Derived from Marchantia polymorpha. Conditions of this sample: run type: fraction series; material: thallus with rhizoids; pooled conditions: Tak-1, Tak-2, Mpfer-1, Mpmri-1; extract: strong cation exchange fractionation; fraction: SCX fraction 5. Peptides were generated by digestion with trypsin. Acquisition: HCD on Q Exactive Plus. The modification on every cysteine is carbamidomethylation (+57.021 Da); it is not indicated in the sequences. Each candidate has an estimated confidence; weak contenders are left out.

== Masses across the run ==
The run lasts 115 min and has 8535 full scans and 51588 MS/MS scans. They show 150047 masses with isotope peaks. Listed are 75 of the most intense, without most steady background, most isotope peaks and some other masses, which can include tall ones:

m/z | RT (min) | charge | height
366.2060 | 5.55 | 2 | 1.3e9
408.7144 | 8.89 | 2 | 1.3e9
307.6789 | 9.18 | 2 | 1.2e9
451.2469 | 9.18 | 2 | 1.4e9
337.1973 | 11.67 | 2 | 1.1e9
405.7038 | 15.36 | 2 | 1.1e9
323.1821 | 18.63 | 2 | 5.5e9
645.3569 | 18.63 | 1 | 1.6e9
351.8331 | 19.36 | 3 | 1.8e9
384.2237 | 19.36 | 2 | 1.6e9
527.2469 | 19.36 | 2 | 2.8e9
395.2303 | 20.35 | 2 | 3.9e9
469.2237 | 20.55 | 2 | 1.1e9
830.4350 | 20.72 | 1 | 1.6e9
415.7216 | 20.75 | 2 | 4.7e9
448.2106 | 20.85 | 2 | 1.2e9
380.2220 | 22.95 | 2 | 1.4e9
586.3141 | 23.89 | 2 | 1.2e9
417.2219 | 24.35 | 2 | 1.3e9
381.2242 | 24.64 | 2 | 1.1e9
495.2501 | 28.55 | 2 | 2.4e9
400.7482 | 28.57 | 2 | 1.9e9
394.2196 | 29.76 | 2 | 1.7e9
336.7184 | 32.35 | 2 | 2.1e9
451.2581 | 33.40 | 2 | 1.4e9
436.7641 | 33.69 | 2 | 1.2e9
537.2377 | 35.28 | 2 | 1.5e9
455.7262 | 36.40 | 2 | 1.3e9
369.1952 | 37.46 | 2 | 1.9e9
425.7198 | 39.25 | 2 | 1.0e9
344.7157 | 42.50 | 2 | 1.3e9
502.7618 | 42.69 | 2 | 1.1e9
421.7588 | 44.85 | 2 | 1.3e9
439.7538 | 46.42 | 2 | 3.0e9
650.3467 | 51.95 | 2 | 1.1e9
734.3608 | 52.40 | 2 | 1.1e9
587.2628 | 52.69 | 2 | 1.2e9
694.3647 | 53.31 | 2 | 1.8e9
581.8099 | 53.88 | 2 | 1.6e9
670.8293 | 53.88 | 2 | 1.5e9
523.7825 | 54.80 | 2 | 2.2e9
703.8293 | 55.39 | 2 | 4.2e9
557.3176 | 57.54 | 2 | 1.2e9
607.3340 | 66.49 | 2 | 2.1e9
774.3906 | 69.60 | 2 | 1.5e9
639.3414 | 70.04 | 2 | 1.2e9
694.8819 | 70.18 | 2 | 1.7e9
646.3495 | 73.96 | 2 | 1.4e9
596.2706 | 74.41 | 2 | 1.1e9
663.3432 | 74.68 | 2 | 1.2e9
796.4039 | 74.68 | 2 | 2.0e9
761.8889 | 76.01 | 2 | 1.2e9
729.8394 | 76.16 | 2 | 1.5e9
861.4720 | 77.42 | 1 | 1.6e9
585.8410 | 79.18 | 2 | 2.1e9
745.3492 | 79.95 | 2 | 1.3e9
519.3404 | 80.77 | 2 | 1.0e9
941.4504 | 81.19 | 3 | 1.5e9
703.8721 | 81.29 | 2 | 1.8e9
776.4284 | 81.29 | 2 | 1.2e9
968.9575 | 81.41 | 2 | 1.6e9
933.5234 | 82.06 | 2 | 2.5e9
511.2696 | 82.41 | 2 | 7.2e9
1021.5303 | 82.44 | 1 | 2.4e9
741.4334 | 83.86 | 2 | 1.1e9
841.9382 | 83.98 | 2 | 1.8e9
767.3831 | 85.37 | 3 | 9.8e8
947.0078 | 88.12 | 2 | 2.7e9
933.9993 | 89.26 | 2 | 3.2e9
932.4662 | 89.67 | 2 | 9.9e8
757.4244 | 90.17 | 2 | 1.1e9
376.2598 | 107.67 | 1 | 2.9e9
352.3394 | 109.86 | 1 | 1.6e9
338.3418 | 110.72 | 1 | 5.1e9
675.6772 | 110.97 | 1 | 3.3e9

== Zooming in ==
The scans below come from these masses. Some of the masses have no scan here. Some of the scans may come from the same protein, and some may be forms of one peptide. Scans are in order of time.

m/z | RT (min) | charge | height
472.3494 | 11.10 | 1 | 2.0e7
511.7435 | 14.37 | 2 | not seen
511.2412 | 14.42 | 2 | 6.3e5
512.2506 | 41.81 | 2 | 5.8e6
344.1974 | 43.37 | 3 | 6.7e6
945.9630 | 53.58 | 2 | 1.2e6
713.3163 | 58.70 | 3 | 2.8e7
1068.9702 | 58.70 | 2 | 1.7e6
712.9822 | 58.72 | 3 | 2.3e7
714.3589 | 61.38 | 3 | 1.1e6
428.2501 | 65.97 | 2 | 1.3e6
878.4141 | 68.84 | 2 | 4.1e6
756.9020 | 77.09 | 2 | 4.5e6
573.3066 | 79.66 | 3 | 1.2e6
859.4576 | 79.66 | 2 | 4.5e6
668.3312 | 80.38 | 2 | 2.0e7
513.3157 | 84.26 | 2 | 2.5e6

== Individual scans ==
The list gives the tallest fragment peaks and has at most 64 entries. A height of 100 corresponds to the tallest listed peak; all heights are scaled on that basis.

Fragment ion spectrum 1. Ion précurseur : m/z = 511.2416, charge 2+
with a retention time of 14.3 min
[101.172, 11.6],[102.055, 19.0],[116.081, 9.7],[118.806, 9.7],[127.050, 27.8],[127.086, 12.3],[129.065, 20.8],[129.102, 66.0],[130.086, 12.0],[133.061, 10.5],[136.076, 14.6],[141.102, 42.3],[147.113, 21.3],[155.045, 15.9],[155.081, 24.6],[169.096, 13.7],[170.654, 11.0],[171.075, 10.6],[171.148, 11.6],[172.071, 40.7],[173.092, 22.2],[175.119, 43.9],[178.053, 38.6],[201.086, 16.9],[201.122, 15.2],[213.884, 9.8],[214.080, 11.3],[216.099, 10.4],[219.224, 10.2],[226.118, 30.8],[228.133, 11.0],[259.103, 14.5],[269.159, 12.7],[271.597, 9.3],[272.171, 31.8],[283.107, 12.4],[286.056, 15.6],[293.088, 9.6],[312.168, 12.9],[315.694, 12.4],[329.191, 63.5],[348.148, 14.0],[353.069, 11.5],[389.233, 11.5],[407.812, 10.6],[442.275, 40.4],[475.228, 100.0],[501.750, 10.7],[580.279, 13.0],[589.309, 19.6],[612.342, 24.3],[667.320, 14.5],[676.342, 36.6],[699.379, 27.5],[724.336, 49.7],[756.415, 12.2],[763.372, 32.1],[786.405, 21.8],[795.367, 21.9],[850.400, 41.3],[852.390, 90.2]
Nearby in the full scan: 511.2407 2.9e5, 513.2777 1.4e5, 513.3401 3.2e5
Peptide candidates:
1. GNSSSM[+15.9949]IGPR | high, 99%
Source protein: Mediator of RNA polymerase II transcription subunit 14 (MARPO_0110s0011, A0A2R6WCE6)
What each peak is:
m/z 175.119: y1
m/z 272.171: y2
m/z 329.191: y3
m/z 442.275: y4
m/z 589.309: y5
m/z 676.342: y6
m/z 763.372: y7
m/z 850.400: y8
m/z 172.071: b2
m/z 259.103: b3
m/z 312.168: y3-NH3
m/z 612.342: y6-CH4SO
m/z 699.379: y7-CH4SO
m/z 786.405: y8-CH4SO
m/z 155.045: b2-NH3

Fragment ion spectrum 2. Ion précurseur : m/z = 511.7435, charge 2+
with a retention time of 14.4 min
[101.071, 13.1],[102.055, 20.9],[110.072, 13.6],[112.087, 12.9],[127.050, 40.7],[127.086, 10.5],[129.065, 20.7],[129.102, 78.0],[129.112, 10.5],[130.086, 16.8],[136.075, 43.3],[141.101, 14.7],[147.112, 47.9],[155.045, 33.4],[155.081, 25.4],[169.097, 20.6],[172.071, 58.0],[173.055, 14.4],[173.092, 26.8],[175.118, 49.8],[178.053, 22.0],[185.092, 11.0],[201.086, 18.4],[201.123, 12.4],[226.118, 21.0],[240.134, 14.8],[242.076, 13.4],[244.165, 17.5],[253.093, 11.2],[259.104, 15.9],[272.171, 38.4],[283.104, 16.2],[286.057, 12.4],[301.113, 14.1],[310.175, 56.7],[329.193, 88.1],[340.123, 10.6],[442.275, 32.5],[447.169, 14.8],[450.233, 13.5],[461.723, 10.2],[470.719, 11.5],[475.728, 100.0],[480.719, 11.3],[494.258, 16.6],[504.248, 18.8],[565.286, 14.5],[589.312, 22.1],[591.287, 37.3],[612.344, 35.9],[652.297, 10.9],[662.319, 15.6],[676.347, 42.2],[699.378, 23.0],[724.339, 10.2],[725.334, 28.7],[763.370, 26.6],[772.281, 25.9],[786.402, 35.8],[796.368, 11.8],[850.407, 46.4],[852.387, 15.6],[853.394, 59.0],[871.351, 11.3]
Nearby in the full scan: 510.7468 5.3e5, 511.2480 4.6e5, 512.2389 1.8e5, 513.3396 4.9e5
Peptide candidates:
1. GNSSSM[+15.9949]IGPR picked at isotope +1 | high, 99%
Source protein: Mediator of RNA polymerase II transcription subunit 14 (MARPO_0110s0011, A0A2R6WCE6)
What each peak is:
m/z 175.118: y1
m/z 272.171: y2
m/z 329.193: y3
m/z 442.275: y4
m/z 589.312: y5
m/z 676.347: y6
m/z 763.370: y7
m/z 850.407: y8
m/z 172.071: b2
m/z 259.104: b3
m/z 612.344: y6-CH4SO
m/z 699.378: y7-CH4SO
m/z 155.045: b2-NH3
m/z 242.076: b3-NH3
m/z 112.087: R-NH3 immonium
m/z 129.112: R immonium

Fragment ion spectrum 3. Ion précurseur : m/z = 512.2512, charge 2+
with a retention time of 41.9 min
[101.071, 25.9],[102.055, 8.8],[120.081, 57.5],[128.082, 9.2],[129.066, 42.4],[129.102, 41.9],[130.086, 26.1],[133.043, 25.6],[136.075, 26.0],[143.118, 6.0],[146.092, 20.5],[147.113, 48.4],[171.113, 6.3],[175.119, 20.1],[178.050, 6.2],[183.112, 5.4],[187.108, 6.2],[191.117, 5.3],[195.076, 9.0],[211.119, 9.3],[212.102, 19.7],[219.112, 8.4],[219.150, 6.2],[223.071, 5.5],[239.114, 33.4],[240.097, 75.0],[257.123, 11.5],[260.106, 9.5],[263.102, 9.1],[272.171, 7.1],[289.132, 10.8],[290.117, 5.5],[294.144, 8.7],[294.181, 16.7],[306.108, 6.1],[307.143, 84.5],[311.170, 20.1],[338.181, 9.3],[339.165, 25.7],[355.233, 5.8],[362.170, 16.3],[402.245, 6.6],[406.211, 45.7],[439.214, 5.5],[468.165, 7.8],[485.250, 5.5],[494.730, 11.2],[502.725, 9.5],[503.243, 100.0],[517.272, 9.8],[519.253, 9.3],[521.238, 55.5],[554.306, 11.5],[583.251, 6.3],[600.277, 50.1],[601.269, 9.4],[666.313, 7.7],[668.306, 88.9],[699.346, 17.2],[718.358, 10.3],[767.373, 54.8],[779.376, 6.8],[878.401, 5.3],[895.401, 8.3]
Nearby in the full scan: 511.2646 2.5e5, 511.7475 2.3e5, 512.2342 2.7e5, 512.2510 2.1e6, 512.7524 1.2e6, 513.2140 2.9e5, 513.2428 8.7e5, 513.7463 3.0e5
Peptide candidates:
1. QQVFDVCK | high, 99%
Source protein: Reticulon-like protein (AXG93_2727s1290, A0A176VCV6)
What each peak is:
m/z 147.113: y1
m/z 307.143: y2
m/z 406.211: y3
m/z 521.238: y4
m/z 668.306: y5
m/z 767.373: y6
m/z 257.123: b2
m/z 129.102: y1-H2O
m/z 130.086: y1-NH3
m/z 289.132: y2-H2O
m/z 290.117: y2-NH3
m/z 878.401: y7-NH3
m/z 439.214: y7-H2O 2+
m/z 239.114: b2-H2O
m/z 240.097: b2-NH3
m/z 338.181: b3-H2O
m/z 339.165: b3-NH3
m/z 485.250: b4-H2O
m/z 600.277: b5-H2O
m/z 699.346: b6-H2O
m/z 101.071: a1
m/z 503.243: precursor-H2O 2+
m/z 260.106: int VC
m/z 263.102: int FD
m/z 362.170: int VFD
m/z 120.081: F immonium
m/z 133.043: C(cam) immonium

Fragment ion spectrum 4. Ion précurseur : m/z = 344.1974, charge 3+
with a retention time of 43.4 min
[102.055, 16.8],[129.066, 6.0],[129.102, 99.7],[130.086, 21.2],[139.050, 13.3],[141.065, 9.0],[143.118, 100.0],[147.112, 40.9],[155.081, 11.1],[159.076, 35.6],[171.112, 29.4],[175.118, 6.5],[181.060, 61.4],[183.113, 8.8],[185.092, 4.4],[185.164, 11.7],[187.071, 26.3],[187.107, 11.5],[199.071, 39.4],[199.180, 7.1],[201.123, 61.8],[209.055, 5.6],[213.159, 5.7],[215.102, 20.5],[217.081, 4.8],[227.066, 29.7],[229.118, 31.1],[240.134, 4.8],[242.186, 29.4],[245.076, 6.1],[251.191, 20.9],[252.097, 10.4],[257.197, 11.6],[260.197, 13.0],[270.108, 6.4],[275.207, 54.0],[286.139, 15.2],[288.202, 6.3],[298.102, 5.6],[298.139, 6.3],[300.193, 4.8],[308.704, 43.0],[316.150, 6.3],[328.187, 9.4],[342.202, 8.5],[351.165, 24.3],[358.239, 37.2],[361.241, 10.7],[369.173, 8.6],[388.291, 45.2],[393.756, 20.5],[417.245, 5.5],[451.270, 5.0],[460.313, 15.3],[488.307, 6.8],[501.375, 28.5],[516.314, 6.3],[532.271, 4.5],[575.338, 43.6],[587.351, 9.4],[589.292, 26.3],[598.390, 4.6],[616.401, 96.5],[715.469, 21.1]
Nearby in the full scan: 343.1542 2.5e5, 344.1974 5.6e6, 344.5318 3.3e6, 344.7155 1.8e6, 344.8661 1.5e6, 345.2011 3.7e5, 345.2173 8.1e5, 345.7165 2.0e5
Peptide candidates:
1. EDAVDLIKK | high, 99%
Source protein: NTF2-like domain-containing protein (Mp_1g14720, A0AAF6AQ80)
What each peak is:
m/z 147.112: y1
m/z 275.207: y2
m/z 388.291: y3
m/z 501.375: y4
m/z 251.191: y4 2+
m/z 616.401: y5
m/z 308.704: y5 2+
m/z 715.469: y6
m/z 358.239: y6 2+
m/z 393.756: y7 2+
m/z 451.270: y8 2+
m/z 245.076: b2
m/z 129.102: y1-H2O
m/z 130.086: y1-NH3
m/z 257.197: y2-H2O
m/z 598.390: y5-H2O
m/z 300.193: y5-NH3 2+
m/z 227.066: b2-H2O
m/z 298.102: b3-H2O
m/z 102.055: a1
m/z 217.081: a2
m/z 286.139: int DAV
m/z 328.187: int VDL
m/z 342.202: int DLI

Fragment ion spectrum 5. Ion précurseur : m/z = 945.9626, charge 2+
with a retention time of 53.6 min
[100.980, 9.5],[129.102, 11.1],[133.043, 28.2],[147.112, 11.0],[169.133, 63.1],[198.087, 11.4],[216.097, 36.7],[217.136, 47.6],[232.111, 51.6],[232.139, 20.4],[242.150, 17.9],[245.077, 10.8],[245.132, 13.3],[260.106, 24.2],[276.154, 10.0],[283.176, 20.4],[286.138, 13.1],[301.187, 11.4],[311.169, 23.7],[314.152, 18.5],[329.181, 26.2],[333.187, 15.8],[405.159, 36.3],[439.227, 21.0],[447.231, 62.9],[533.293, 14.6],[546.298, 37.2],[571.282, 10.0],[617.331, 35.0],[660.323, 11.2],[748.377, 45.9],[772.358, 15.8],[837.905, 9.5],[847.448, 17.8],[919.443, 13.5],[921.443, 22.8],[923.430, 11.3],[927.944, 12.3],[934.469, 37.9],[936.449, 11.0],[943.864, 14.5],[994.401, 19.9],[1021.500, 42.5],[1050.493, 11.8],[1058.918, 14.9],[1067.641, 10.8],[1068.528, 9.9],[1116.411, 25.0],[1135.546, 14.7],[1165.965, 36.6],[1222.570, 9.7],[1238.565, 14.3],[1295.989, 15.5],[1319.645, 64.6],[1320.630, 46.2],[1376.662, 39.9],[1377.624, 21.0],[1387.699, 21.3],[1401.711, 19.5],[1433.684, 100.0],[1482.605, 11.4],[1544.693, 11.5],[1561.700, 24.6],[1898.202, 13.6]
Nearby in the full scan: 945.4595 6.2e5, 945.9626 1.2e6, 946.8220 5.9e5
Peptide candidates:
1. GGTLQGGPSNSSVMAVNTGR picked at isotope +1 | high, 99%
Source protein: Mediator of RNA polymerase II transcription subunit 14 (MARPO_0110s0011, A0A2R6WCE6)
What each peak is:
m/z 232.139: y2
m/z 333.187: y3
m/z 447.231: y4
m/z 546.298: y5
m/z 617.331: y6
m/z 748.377: y7
m/z 847.448: y8
m/z 934.469: y9
m/z 1021.500: y10
m/z 1135.546: y11
m/z 1222.570: y12
m/z 1319.645: y13
m/z 660.323: y13 2+
m/z 1376.662: y14
m/z 1433.684: y15
m/z 837.905: y17 2+
m/z 216.097: b3
m/z 329.181: b4
m/z 571.282: b7
m/z 1544.693: y16-NH3
m/z 772.358: y16-H2O 2+
m/z 198.087: b3-H2O
m/z 311.169: b4-H2O
m/z 439.227: b5-H2O
m/z 301.187: a4
m/z 936.449: precursor-H2O 2+
m/z 242.150: int LQ

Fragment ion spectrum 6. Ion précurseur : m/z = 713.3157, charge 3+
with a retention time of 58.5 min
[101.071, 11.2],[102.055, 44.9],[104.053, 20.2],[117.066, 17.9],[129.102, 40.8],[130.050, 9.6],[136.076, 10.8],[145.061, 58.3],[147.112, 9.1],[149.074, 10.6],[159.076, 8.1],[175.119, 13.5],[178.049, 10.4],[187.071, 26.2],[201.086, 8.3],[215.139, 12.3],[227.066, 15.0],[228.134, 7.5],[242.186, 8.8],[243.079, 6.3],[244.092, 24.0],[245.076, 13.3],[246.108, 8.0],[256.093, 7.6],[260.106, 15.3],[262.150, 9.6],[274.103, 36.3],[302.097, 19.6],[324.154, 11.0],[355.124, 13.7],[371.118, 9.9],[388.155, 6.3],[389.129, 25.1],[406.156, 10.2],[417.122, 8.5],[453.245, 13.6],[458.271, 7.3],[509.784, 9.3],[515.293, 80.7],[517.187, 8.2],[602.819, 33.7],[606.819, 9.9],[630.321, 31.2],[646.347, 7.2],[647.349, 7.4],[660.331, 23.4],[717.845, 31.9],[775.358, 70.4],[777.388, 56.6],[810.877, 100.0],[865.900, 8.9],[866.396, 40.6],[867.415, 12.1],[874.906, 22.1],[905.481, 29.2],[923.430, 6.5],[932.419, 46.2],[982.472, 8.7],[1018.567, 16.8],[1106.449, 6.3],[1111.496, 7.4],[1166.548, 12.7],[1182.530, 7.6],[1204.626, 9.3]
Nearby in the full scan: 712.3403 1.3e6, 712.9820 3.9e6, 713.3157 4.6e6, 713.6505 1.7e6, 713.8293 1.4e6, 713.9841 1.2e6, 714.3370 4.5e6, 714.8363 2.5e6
Peptide candidates:
1. SGEDQADDDGELKFDGPVSR picked at isotope +1 | high, 99%
Source protein: NTF2-like domain-containing protein (Mp_1g14720, A0AAF6AQ80)
What each peak is:
m/z 175.119: y1
m/z 262.150: y2
m/z 458.271: y4
m/z 515.293: y5
m/z 630.321: y6
m/z 777.388: y7
m/z 905.481: y8
m/z 453.245: y8 2+
m/z 1018.567: y9
m/z 509.784: y9 2+
m/z 1204.626: y11
m/z 602.819: y11 2+
m/z 660.331: y12 2+
m/z 717.845: y13 2+
m/z 775.358: y14 2+
m/z 810.877: y15 2+
m/z 874.906: y16 2+
m/z 932.419: y17 2+
m/z 145.061: b2
m/z 274.103: b3
m/z 389.129: b4
m/z 517.187: b5
m/z 865.900: y16-H2O 2+
m/z 866.396: y16-NH3 2+
m/z 256.093: b3-H2O
m/z 371.118: b4-H2O
m/z 117.066: a2
m/z 246.108: a3
m/z 159.076: int GE-CO
m/z 187.071: int GE
m/z 227.066: int ED-H2O
m/z 242.186: int LK
m/z 244.092: int DQ
m/z 245.076: int ED
m/z 302.097: int GED
m/z 417.122: int ADDD
m/z 101.071: Q immonium
m/z 102.055: E immonium

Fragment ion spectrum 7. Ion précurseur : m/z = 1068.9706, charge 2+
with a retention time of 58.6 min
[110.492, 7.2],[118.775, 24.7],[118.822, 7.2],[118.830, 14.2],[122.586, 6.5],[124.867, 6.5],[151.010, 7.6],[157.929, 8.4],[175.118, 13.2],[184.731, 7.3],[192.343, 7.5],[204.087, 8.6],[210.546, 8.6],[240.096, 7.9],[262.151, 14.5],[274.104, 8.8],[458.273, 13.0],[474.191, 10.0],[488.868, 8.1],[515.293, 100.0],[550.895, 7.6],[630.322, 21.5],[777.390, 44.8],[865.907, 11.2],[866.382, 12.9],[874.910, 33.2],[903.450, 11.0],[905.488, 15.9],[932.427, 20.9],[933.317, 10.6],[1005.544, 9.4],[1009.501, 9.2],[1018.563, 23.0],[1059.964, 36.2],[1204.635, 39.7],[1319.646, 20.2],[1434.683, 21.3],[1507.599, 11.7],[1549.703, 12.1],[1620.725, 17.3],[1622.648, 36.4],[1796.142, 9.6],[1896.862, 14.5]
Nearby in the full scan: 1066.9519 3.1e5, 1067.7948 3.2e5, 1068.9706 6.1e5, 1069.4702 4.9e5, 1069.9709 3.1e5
Peptide candidates:
1. SGEDQADDDGELKFDGPVSR | high, 99%
Source protein: NTF2-like domain-containing protein (Mp_1g14720, A0AAF6AQ80)
What each peak is:
m/z 175.118: y1
m/z 262.151: y2
m/z 458.273: y4
m/z 515.293: y5
m/z 630.322: y6
m/z 777.390: y7
m/z 905.488: y8
m/z 1018.563: y9
m/z 1204.635: y11
m/z 1319.646: y12
m/z 1434.683: y13
m/z 1549.703: y14
m/z 1620.725: y15
m/z 874.910: y16 2+
m/z 932.427: y17 2+
m/z 274.104: b3
m/z 933.317: b9
m/z 1507.599: b14
m/z 1622.648: b15
m/z 865.907: y16-H2O 2+
m/z 866.382: y16-NH3 2+
m/z 1059.964: precursor-H2O 2+

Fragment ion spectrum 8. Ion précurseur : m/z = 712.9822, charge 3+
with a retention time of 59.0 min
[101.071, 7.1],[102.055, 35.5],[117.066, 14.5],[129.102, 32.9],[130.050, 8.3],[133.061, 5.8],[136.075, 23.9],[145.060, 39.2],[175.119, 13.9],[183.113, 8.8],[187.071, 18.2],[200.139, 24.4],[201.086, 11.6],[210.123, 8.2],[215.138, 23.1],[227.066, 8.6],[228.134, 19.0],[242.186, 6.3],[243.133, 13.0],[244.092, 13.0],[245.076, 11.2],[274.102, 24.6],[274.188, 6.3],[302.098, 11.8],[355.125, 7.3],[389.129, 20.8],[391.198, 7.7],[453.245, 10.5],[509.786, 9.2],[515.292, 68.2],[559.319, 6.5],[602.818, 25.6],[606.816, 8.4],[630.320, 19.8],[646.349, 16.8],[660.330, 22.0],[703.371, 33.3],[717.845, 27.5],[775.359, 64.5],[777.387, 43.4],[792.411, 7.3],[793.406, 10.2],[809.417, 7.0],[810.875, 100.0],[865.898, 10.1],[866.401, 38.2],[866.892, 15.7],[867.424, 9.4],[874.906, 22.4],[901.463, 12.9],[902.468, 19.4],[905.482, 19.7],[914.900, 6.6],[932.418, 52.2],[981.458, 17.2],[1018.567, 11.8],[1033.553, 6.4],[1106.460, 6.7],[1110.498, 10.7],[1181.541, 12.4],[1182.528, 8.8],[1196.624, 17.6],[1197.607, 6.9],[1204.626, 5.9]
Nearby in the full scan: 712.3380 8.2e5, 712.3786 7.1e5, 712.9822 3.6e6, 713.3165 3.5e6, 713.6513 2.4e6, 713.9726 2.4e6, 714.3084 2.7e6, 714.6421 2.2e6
The same neutral mass as scan 7, in a different charge state and at about the same time. The peaks in common include that scan's y5, y6, y7, y8, y9, y11, y16 2+ and y17 2+.
Peptide candidates:
1. SGEDQADDDGELKFDGPVSR | high, 99%
Source protein: NTF2-like domain-containing protein (Mp_1g14720, A0AAF6AQ80)
What each peak is:
m/z 175.119: y1
m/z 515.292: y5
m/z 630.320: y6
m/z 777.387: y7
m/z 905.482: y8
m/z 453.245: y8 2+
m/z 1018.567: y9
m/z 509.786: y9 2+
m/z 1204.626: y11
m/z 602.818: y11 2+
m/z 660.330: y12 2+
m/z 717.845: y13 2+
m/z 775.359: y14 2+
m/z 810.875: y15 2+
m/z 874.906: y16 2+
m/z 932.418: y17 2+
m/z 145.060: b2
m/z 274.102: b3
m/z 389.129: b4
m/z 865.898: y16-H2O 2+
m/z 117.066: a2
m/z 187.071: int GE
m/z 215.138: int EL-CO
m/z 227.066: int ED-H2O
m/z 242.186: int LK
m/z 243.133: int EL
m/z 244.092: int DQ
m/z 245.076: int ED
m/z 302.098: int GED
m/z 391.198: int KFD
m/z 101.071: Q immonium
m/z 102.055: E immonium

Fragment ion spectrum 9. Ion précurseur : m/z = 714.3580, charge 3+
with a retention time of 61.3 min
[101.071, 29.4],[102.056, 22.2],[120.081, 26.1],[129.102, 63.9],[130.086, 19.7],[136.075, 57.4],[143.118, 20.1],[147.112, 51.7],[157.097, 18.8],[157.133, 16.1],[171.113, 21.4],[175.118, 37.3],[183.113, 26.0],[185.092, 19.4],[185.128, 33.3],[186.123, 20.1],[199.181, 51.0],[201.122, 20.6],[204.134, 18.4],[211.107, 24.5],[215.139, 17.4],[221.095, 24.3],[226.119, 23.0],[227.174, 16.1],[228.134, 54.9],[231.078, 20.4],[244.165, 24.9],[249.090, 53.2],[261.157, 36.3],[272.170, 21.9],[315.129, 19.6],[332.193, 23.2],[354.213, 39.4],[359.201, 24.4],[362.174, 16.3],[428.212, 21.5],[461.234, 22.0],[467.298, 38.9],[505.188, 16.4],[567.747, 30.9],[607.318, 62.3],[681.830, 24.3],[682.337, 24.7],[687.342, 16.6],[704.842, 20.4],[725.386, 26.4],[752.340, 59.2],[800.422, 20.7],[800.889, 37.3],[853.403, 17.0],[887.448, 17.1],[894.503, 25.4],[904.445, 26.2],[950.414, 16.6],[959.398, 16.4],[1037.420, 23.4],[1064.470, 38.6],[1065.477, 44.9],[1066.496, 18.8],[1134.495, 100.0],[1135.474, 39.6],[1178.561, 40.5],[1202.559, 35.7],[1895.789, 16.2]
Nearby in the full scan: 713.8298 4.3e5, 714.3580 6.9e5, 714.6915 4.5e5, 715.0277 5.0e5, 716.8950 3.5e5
Peptide candidates:
1. LGGAELPQKIPSSDDVENGSK | fairly high, 90%
Source protein: Uncharacterized protein (Mp_1g02700, A0AAF6AKT8)
What each peak is:
m/z 147.112: y1
m/z 950.414: y9
m/z 1037.420: y10
m/z 1134.495: y11
m/z 567.747: y11 2+
m/z 800.889: y15 2+
m/z 171.113: b2
m/z 228.134: b3
m/z 428.212: b5
m/z 894.503: b9
m/z 129.102: y1-H2O
m/z 130.086: y1-NH3
m/z 143.118: a2
m/z 315.129: int GGAE
m/z 354.213: int PQK
m/z 467.298: int LPQK
m/z 101.071: Q immonium
m/z 102.056: E immonium
Apparently also in the isolation window: M[+15.9949]TICNMVVEAGGK [z=2] - y2 204.134, b2 249.090, y3 261.157, y4 332.193, b3 362.174, y5 461.234

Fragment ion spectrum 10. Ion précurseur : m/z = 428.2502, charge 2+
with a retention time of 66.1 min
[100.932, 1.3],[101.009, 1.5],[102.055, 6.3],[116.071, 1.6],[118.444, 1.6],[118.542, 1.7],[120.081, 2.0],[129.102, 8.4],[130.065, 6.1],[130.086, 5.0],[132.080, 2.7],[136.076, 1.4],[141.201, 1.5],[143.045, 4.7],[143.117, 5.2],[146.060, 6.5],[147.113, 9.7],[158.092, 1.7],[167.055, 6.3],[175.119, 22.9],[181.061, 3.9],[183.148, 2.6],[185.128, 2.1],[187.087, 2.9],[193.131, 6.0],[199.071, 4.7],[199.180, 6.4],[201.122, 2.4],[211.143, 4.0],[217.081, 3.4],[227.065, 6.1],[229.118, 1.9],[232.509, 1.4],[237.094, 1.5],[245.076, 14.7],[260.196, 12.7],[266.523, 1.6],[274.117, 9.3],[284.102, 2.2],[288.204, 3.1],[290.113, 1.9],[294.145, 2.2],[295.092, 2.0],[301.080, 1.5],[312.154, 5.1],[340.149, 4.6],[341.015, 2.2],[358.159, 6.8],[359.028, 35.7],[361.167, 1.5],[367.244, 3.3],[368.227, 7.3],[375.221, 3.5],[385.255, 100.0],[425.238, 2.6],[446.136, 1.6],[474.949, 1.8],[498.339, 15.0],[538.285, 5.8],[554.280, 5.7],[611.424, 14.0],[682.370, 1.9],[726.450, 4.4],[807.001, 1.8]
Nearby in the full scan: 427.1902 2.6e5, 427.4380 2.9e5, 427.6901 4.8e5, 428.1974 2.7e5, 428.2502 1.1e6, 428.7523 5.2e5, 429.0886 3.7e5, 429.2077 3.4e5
Peptide candidates:
1. EDLIPLR | high, 99%
Source protein: Uncharacterized protein (Mp_1g02700, A0AAF6AKT8)
What each peak is:
m/z 175.119: y1
m/z 288.204: y2
m/z 385.255: y3
m/z 498.339: y4
m/z 611.424: y5
m/z 726.450: y6
m/z 245.076: b2
m/z 358.159: b3
m/z 158.092: y1-NH3
m/z 367.244: y3-H2O
m/z 368.227: y3-NH3
m/z 227.065: b2-H2O
m/z 340.149: b3-H2O
m/z 102.055: a1
m/z 217.081: a2
m/z 183.148: int IP-CO
m/z 201.122: int DL-CO
m/z 211.143: int IP
m/z 229.118: int DL

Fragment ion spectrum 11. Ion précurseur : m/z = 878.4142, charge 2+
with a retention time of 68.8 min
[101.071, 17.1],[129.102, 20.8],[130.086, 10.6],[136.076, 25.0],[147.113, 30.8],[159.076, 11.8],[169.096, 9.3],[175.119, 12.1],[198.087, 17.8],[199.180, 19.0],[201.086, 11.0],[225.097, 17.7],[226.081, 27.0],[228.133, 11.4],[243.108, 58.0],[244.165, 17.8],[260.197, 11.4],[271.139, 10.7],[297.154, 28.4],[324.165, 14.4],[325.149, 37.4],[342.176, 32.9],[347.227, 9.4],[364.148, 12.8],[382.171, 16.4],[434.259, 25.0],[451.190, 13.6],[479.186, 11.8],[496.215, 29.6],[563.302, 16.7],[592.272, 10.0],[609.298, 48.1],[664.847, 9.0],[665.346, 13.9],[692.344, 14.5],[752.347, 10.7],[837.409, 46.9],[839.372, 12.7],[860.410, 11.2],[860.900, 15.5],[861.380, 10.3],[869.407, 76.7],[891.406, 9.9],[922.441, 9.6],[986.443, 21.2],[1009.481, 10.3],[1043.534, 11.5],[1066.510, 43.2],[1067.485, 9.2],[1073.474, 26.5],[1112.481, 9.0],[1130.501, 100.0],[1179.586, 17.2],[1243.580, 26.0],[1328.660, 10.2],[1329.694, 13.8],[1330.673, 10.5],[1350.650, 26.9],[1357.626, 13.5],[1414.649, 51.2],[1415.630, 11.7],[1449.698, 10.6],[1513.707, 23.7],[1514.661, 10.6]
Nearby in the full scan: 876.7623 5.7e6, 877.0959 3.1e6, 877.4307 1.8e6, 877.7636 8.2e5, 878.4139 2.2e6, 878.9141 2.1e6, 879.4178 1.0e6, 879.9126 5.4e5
Peptide candidates:
1. QNVGNLGSFM[+15.9949]EESSLK | high, 99%
Source protein: NTF2-like domain-containing protein (Mp_1g14720, A0AAF6AQ80)
What each peak is:
m/z 147.113: y1
m/z 260.197: y2
m/z 347.227: y3
m/z 434.259: y4
m/z 563.302: y5
m/z 692.344: y6
m/z 839.372: y7
m/z 986.443: y8
m/z 1073.474: y9
m/z 1130.501: y10
m/z 1243.580: y11
m/z 1357.626: y12
m/z 1414.649: y13
m/z 1513.707: y14
m/z 243.108: b2
m/z 342.176: b3
m/z 129.102: y1-H2O
m/z 130.086: y1-NH3
m/z 1009.481: y9-CH4SO
m/z 1112.481: y10-H2O
m/z 1179.586: y11-CH4SO
m/z 1350.650: y13-CH4SO
m/z 225.097: b2-H2O
m/z 226.081: b2-NH3
m/z 324.165: b3-H2O
m/z 325.149: b3-NH3
m/z 382.171: b4-NH3
m/z 496.215: b5-NH3
m/z 609.298: b6-NH3
m/z 101.071: a1
m/z 869.407: precursor-H2O 2+
m/z 228.133: int NL
m/z 271.139: int NVG

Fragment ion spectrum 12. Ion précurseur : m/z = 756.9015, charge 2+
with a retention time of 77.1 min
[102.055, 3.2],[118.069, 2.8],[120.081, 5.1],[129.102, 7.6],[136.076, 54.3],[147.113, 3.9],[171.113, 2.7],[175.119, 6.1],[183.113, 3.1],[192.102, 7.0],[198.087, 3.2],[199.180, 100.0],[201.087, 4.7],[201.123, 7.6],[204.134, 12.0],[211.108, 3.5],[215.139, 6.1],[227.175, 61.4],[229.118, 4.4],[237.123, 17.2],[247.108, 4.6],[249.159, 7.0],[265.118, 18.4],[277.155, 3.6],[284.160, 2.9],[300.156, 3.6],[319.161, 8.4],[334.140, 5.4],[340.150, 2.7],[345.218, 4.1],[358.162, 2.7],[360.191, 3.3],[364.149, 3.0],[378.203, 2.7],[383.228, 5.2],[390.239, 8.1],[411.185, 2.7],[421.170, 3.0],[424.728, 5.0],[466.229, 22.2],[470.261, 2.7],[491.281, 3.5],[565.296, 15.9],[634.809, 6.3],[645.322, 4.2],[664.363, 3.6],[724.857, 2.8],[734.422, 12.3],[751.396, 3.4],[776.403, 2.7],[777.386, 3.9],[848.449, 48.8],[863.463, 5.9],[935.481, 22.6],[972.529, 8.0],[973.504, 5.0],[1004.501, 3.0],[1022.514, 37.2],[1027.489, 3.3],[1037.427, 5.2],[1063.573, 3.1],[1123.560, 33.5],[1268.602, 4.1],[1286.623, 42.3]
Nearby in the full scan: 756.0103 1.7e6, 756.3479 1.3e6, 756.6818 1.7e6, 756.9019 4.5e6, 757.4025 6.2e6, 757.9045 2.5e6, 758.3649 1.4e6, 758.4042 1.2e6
Peptide candidates:
1. LIYTSSPSVVFDGK | high, 99%
Source protein: Reticulon-like protein (AXG93_2727s1290, A0A176VCV6)
What each peak is:
m/z 147.113: y1
m/z 204.134: y2
m/z 319.161: y3
m/z 466.229: y4
m/z 565.296: y5
m/z 664.363: y6
m/z 751.396: y7
m/z 848.449: y8
m/z 424.728: y8 2+
m/z 935.481: y9
m/z 1022.514: y10
m/z 1123.560: y11
m/z 1286.623: y12
m/z 227.175: b2
m/z 390.239: b3
m/z 491.281: b4
m/z 129.102: y1-H2O
m/z 1004.501: y10-H2O
m/z 1268.602: y12-H2O
m/z 634.809: y12-H2O 2+
m/z 199.180: a2
m/z 237.123: int YT-CO
m/z 247.108: int YT-H2O
m/z 249.159: int IY-CO
m/z 265.118: int YT
m/z 277.155: int IY
m/z 284.160: int PSV
m/z 360.191: int IYT-H2O
m/z 378.203: int IYT
m/z 383.228: int PSVV
m/z 645.322: int PSVVFD
m/z 120.081: F immonium
m/z 136.076: Y immonium

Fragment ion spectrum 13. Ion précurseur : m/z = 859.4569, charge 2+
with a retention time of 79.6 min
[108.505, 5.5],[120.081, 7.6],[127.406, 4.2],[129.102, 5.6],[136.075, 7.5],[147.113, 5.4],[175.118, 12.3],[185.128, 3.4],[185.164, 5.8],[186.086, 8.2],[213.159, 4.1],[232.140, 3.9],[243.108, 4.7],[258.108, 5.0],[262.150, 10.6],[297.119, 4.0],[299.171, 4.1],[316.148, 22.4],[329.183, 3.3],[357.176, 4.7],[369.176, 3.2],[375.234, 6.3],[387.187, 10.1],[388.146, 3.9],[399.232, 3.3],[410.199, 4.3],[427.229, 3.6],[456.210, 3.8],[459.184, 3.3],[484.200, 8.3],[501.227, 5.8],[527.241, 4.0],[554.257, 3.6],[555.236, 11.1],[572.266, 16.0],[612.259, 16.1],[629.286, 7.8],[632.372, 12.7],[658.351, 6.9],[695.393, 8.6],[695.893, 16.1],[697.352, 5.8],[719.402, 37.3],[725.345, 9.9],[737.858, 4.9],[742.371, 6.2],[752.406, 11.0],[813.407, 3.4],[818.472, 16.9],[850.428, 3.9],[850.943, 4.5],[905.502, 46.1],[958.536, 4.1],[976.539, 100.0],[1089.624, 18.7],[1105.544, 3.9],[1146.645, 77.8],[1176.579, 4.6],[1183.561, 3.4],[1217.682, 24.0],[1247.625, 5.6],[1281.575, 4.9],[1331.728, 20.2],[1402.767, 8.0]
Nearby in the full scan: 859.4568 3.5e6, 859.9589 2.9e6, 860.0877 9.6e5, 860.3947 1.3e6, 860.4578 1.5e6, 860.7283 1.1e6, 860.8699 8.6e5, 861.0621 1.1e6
Peptide candidates:
1. SDIANAGIASVSGSIISR | high, 99%
Source protein: Major facilitator superfamily (MFS) profile domain-containing protein (AXG93_2506s1030, A0A176VZ04)
What each peak is:
m/z 175.118: y1
m/z 262.150: y2
m/z 375.234: y3
m/z 632.372: y6
m/z 719.402: y7
m/z 818.472: y8
m/z 905.502: y9
m/z 976.539: y10
m/z 1089.624: y11
m/z 1146.645: y12
m/z 1217.682: y13
m/z 1331.728: y14
m/z 1402.767: y15
m/z 316.148: b3
m/z 387.187: b4
m/z 501.227: b5
m/z 572.266: b6
m/z 629.286: b7
m/z 742.371: b8
m/z 813.407: b9
m/z 958.536: y10-H2O
m/z 369.176: b4-H2O
m/z 484.200: b5-NH3
m/z 554.257: b6-H2O
m/z 555.236: b6-NH3
m/z 612.259: b7-NH3
m/z 725.345: b8-NH3
m/z 850.943: precursor-NH3 2+
m/z 185.128: int IA
m/z 186.086: int AN
m/z 243.108: int NAG
m/z 299.171: int IAN
m/z 329.183: int GIAS

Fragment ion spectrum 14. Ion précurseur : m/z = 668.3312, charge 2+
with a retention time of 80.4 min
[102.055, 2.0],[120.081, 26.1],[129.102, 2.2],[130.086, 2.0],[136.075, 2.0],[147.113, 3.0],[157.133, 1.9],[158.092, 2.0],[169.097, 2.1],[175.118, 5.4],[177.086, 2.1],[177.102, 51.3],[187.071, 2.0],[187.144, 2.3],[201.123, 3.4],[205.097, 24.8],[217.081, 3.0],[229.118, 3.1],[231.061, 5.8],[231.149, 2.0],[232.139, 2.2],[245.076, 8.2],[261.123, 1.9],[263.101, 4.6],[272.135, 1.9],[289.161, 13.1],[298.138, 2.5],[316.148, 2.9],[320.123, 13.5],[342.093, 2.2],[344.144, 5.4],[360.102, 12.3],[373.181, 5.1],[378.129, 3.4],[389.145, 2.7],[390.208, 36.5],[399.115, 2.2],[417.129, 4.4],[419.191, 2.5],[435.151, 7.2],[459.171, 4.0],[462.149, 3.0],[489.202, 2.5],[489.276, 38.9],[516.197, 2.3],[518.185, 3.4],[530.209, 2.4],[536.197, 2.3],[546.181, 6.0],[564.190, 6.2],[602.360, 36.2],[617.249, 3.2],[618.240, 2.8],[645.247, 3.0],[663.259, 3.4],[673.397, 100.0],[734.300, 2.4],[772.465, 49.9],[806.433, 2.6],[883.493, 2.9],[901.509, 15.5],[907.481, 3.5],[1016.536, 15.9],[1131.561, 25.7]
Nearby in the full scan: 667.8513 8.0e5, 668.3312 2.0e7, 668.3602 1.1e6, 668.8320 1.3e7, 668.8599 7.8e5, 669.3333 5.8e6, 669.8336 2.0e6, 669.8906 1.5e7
Peptide candidates:
1. GFDDEVALVTGGR | high, 99%
Source protein: Reticulon-like protein (AXG93_2727s1290, A0A176VCV6)
What each peak is:
m/z 175.118: y1
m/z 232.139: y2
m/z 289.161: y3
m/z 390.208: y4
m/z 489.276: y5
m/z 602.360: y6
m/z 673.397: y7
m/z 772.465: y8
m/z 901.509: y9
m/z 1016.536: y10
m/z 1131.561: y11
m/z 205.097: b2
m/z 320.123: b3
m/z 435.151: b4
m/z 564.190: b5
m/z 663.259: b6
m/z 734.300: b7
m/z 158.092: y1-NH3
m/z 272.135: y3-NH3
m/z 373.181: y4-NH3
m/z 883.493: y9-H2O
m/z 546.181: b5-H2O
m/z 645.247: b6-H2O
m/z 177.102: a2
m/z 536.197: a5
m/z 201.123: int VT
m/z 217.081: int DE-CO
m/z 229.118: int EV
m/z 231.061: int DD
m/z 245.076: int DE
m/z 263.101: int FD
m/z 342.093: int DDE-H2O
m/z 344.144: int DEV
m/z 360.102: int DDE
m/z 378.129: int FDD
m/z 459.171: int DDEV
m/z 102.055: E immonium
m/z 120.081: F immonium

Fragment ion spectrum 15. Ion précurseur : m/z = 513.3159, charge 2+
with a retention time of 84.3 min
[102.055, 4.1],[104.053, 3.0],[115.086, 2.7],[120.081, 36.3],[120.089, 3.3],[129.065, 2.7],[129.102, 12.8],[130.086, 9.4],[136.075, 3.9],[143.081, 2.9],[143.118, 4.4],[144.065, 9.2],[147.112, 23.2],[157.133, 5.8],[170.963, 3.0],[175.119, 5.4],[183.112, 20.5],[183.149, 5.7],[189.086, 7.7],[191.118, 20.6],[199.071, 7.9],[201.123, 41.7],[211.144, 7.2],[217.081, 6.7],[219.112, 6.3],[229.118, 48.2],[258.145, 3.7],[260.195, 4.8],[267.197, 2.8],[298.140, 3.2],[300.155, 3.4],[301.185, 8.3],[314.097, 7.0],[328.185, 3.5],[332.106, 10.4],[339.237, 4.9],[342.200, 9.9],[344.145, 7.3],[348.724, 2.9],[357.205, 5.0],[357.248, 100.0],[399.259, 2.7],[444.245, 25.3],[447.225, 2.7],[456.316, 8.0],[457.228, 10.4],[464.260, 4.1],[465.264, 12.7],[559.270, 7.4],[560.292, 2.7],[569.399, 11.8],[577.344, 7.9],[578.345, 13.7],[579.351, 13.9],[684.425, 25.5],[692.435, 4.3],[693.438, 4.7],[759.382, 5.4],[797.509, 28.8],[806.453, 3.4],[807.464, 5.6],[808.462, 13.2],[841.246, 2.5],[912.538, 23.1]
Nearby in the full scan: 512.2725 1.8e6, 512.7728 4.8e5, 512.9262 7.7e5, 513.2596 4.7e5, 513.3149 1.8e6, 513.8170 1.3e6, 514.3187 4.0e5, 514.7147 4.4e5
Peptide candidates:
1. LDIDLVPLK | high, 99%
Source protein: Uncharacterized protein (Mp_1g02700, A0AAF6AKT8)
What each peak is:
m/z 147.112: y1
m/z 260.195: y2
m/z 357.248: y3
m/z 456.316: y4
m/z 569.399: y5
m/z 684.425: y6
m/z 797.509: y7
m/z 399.259: y7 2+
m/z 912.538: y8
m/z 229.118: b2
m/z 342.200: b3
m/z 457.228: b4
m/z 129.102: y1-H2O
m/z 130.086: y1-NH3
m/z 339.237: y3-H2O
m/z 201.123: a2
m/z 183.149: int PL-CO
m/z 211.144: int PL
m/z 328.185: int DLV
m/z 344.145: int DID

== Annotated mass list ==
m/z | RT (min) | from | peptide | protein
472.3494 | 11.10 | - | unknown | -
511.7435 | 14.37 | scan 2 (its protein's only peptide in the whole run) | GNSSSM[+15.9949]IGPR picked at isotope +1 | Mediator of RNA polymerase II transcription subunit 14 (A0A2R6WCE6) (rests on one peptide)
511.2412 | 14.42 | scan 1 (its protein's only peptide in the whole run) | GNSSSM[+15.9949]IGPR | Mediator of RNA polymerase II transcription subunit 14 (A0A2R6WCE6) (rests on one peptide)
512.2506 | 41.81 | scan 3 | QQVFDVCK | Reticulon-like protein (A0A176VCV6)
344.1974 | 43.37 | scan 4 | EDAVDLIKK | NTF2-like domain-containing protein (A0AAF6AQ80)
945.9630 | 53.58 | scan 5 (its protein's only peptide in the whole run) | GGTLQGGPSNSSVMAVNTGR picked at isotope +1 | Mediator of RNA polymerase II transcription subunit 14 (A0A2R6WCE6) (rests on one peptide)
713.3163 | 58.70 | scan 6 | SGEDQADDDGELKFDGPVSR picked at isotope +1 | NTF2-like domain-containing protein (A0AAF6AQ80)
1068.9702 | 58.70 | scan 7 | SGEDQADDDGELKFDGPVSR | NTF2-like domain-containing protein (A0AAF6AQ80)
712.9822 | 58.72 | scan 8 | SGEDQADDDGELKFDGPVSR | NTF2-like domain-containing protein (A0AAF6AQ80)
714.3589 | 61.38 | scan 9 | LGGAELPQKIPSSDDVENGSK | Uncharacterized protein (A0AAF6AKT8)
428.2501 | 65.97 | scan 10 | EDLIPLR | Uncharacterized protein (A0AAF6AKT8)
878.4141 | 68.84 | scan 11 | QNVGNLGSFM[+15.9949]EESSLK | NTF2-like domain-containing protein (A0AAF6AQ80)
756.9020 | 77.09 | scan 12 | LIYTSSPSVVFDGK | Reticulon-like protein (A0A176VCV6)
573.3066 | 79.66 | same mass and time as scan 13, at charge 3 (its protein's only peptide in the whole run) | SDIANAGIASVSGSIISR | Major facilitator superfamily (MFS) profile domain-containing protein (A0A176VZ04) (rests on one peptide)
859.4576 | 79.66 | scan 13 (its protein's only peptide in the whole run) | SDIANAGIASVSGSIISR | Major facilitator superfamily (MFS) profile domain-containing protein (A0A176VZ04) (rests on one peptide)
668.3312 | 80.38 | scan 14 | GFDDEVALVTGGR | Reticulon-like protein (A0A176VCV6)
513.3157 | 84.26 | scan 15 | LDIDLVPLK | Uncharacterized protein (A0AAF6AKT8)

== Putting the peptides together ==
- Scans 1, 2 and 5: 2 peptides of Mediator of RNA polymerase II transcription subunit 14 (MARPO_0110s0011, A0A2R6WCE6). These scans cover residues 1567-1576 and 1588-1607 of its 1978 residues.
- Scans 3, 12 and 14: 3 peptides of Reticulon-like protein (AXG93_2727s1290, A0A176VCV6). These scans cover residues 2-14, 73-80 and 124-137 of its 569 residues.
- Scans 4, 6, 7, 8 and 11: 3 peptides of NTF2-like domain-containing protein (Mp_1g14720, A0AAF6AQ80). These scans cover residues 92-120 and 158-173 of its 246 residues.
- Scans 9, 10 and 15: 3 peptides of Uncharacterized protein (Mp_1g02700, A0AAF6AKT8). These scans cover residues 584-592, 2785-2805 and 3693-3699 of its 3727 residues.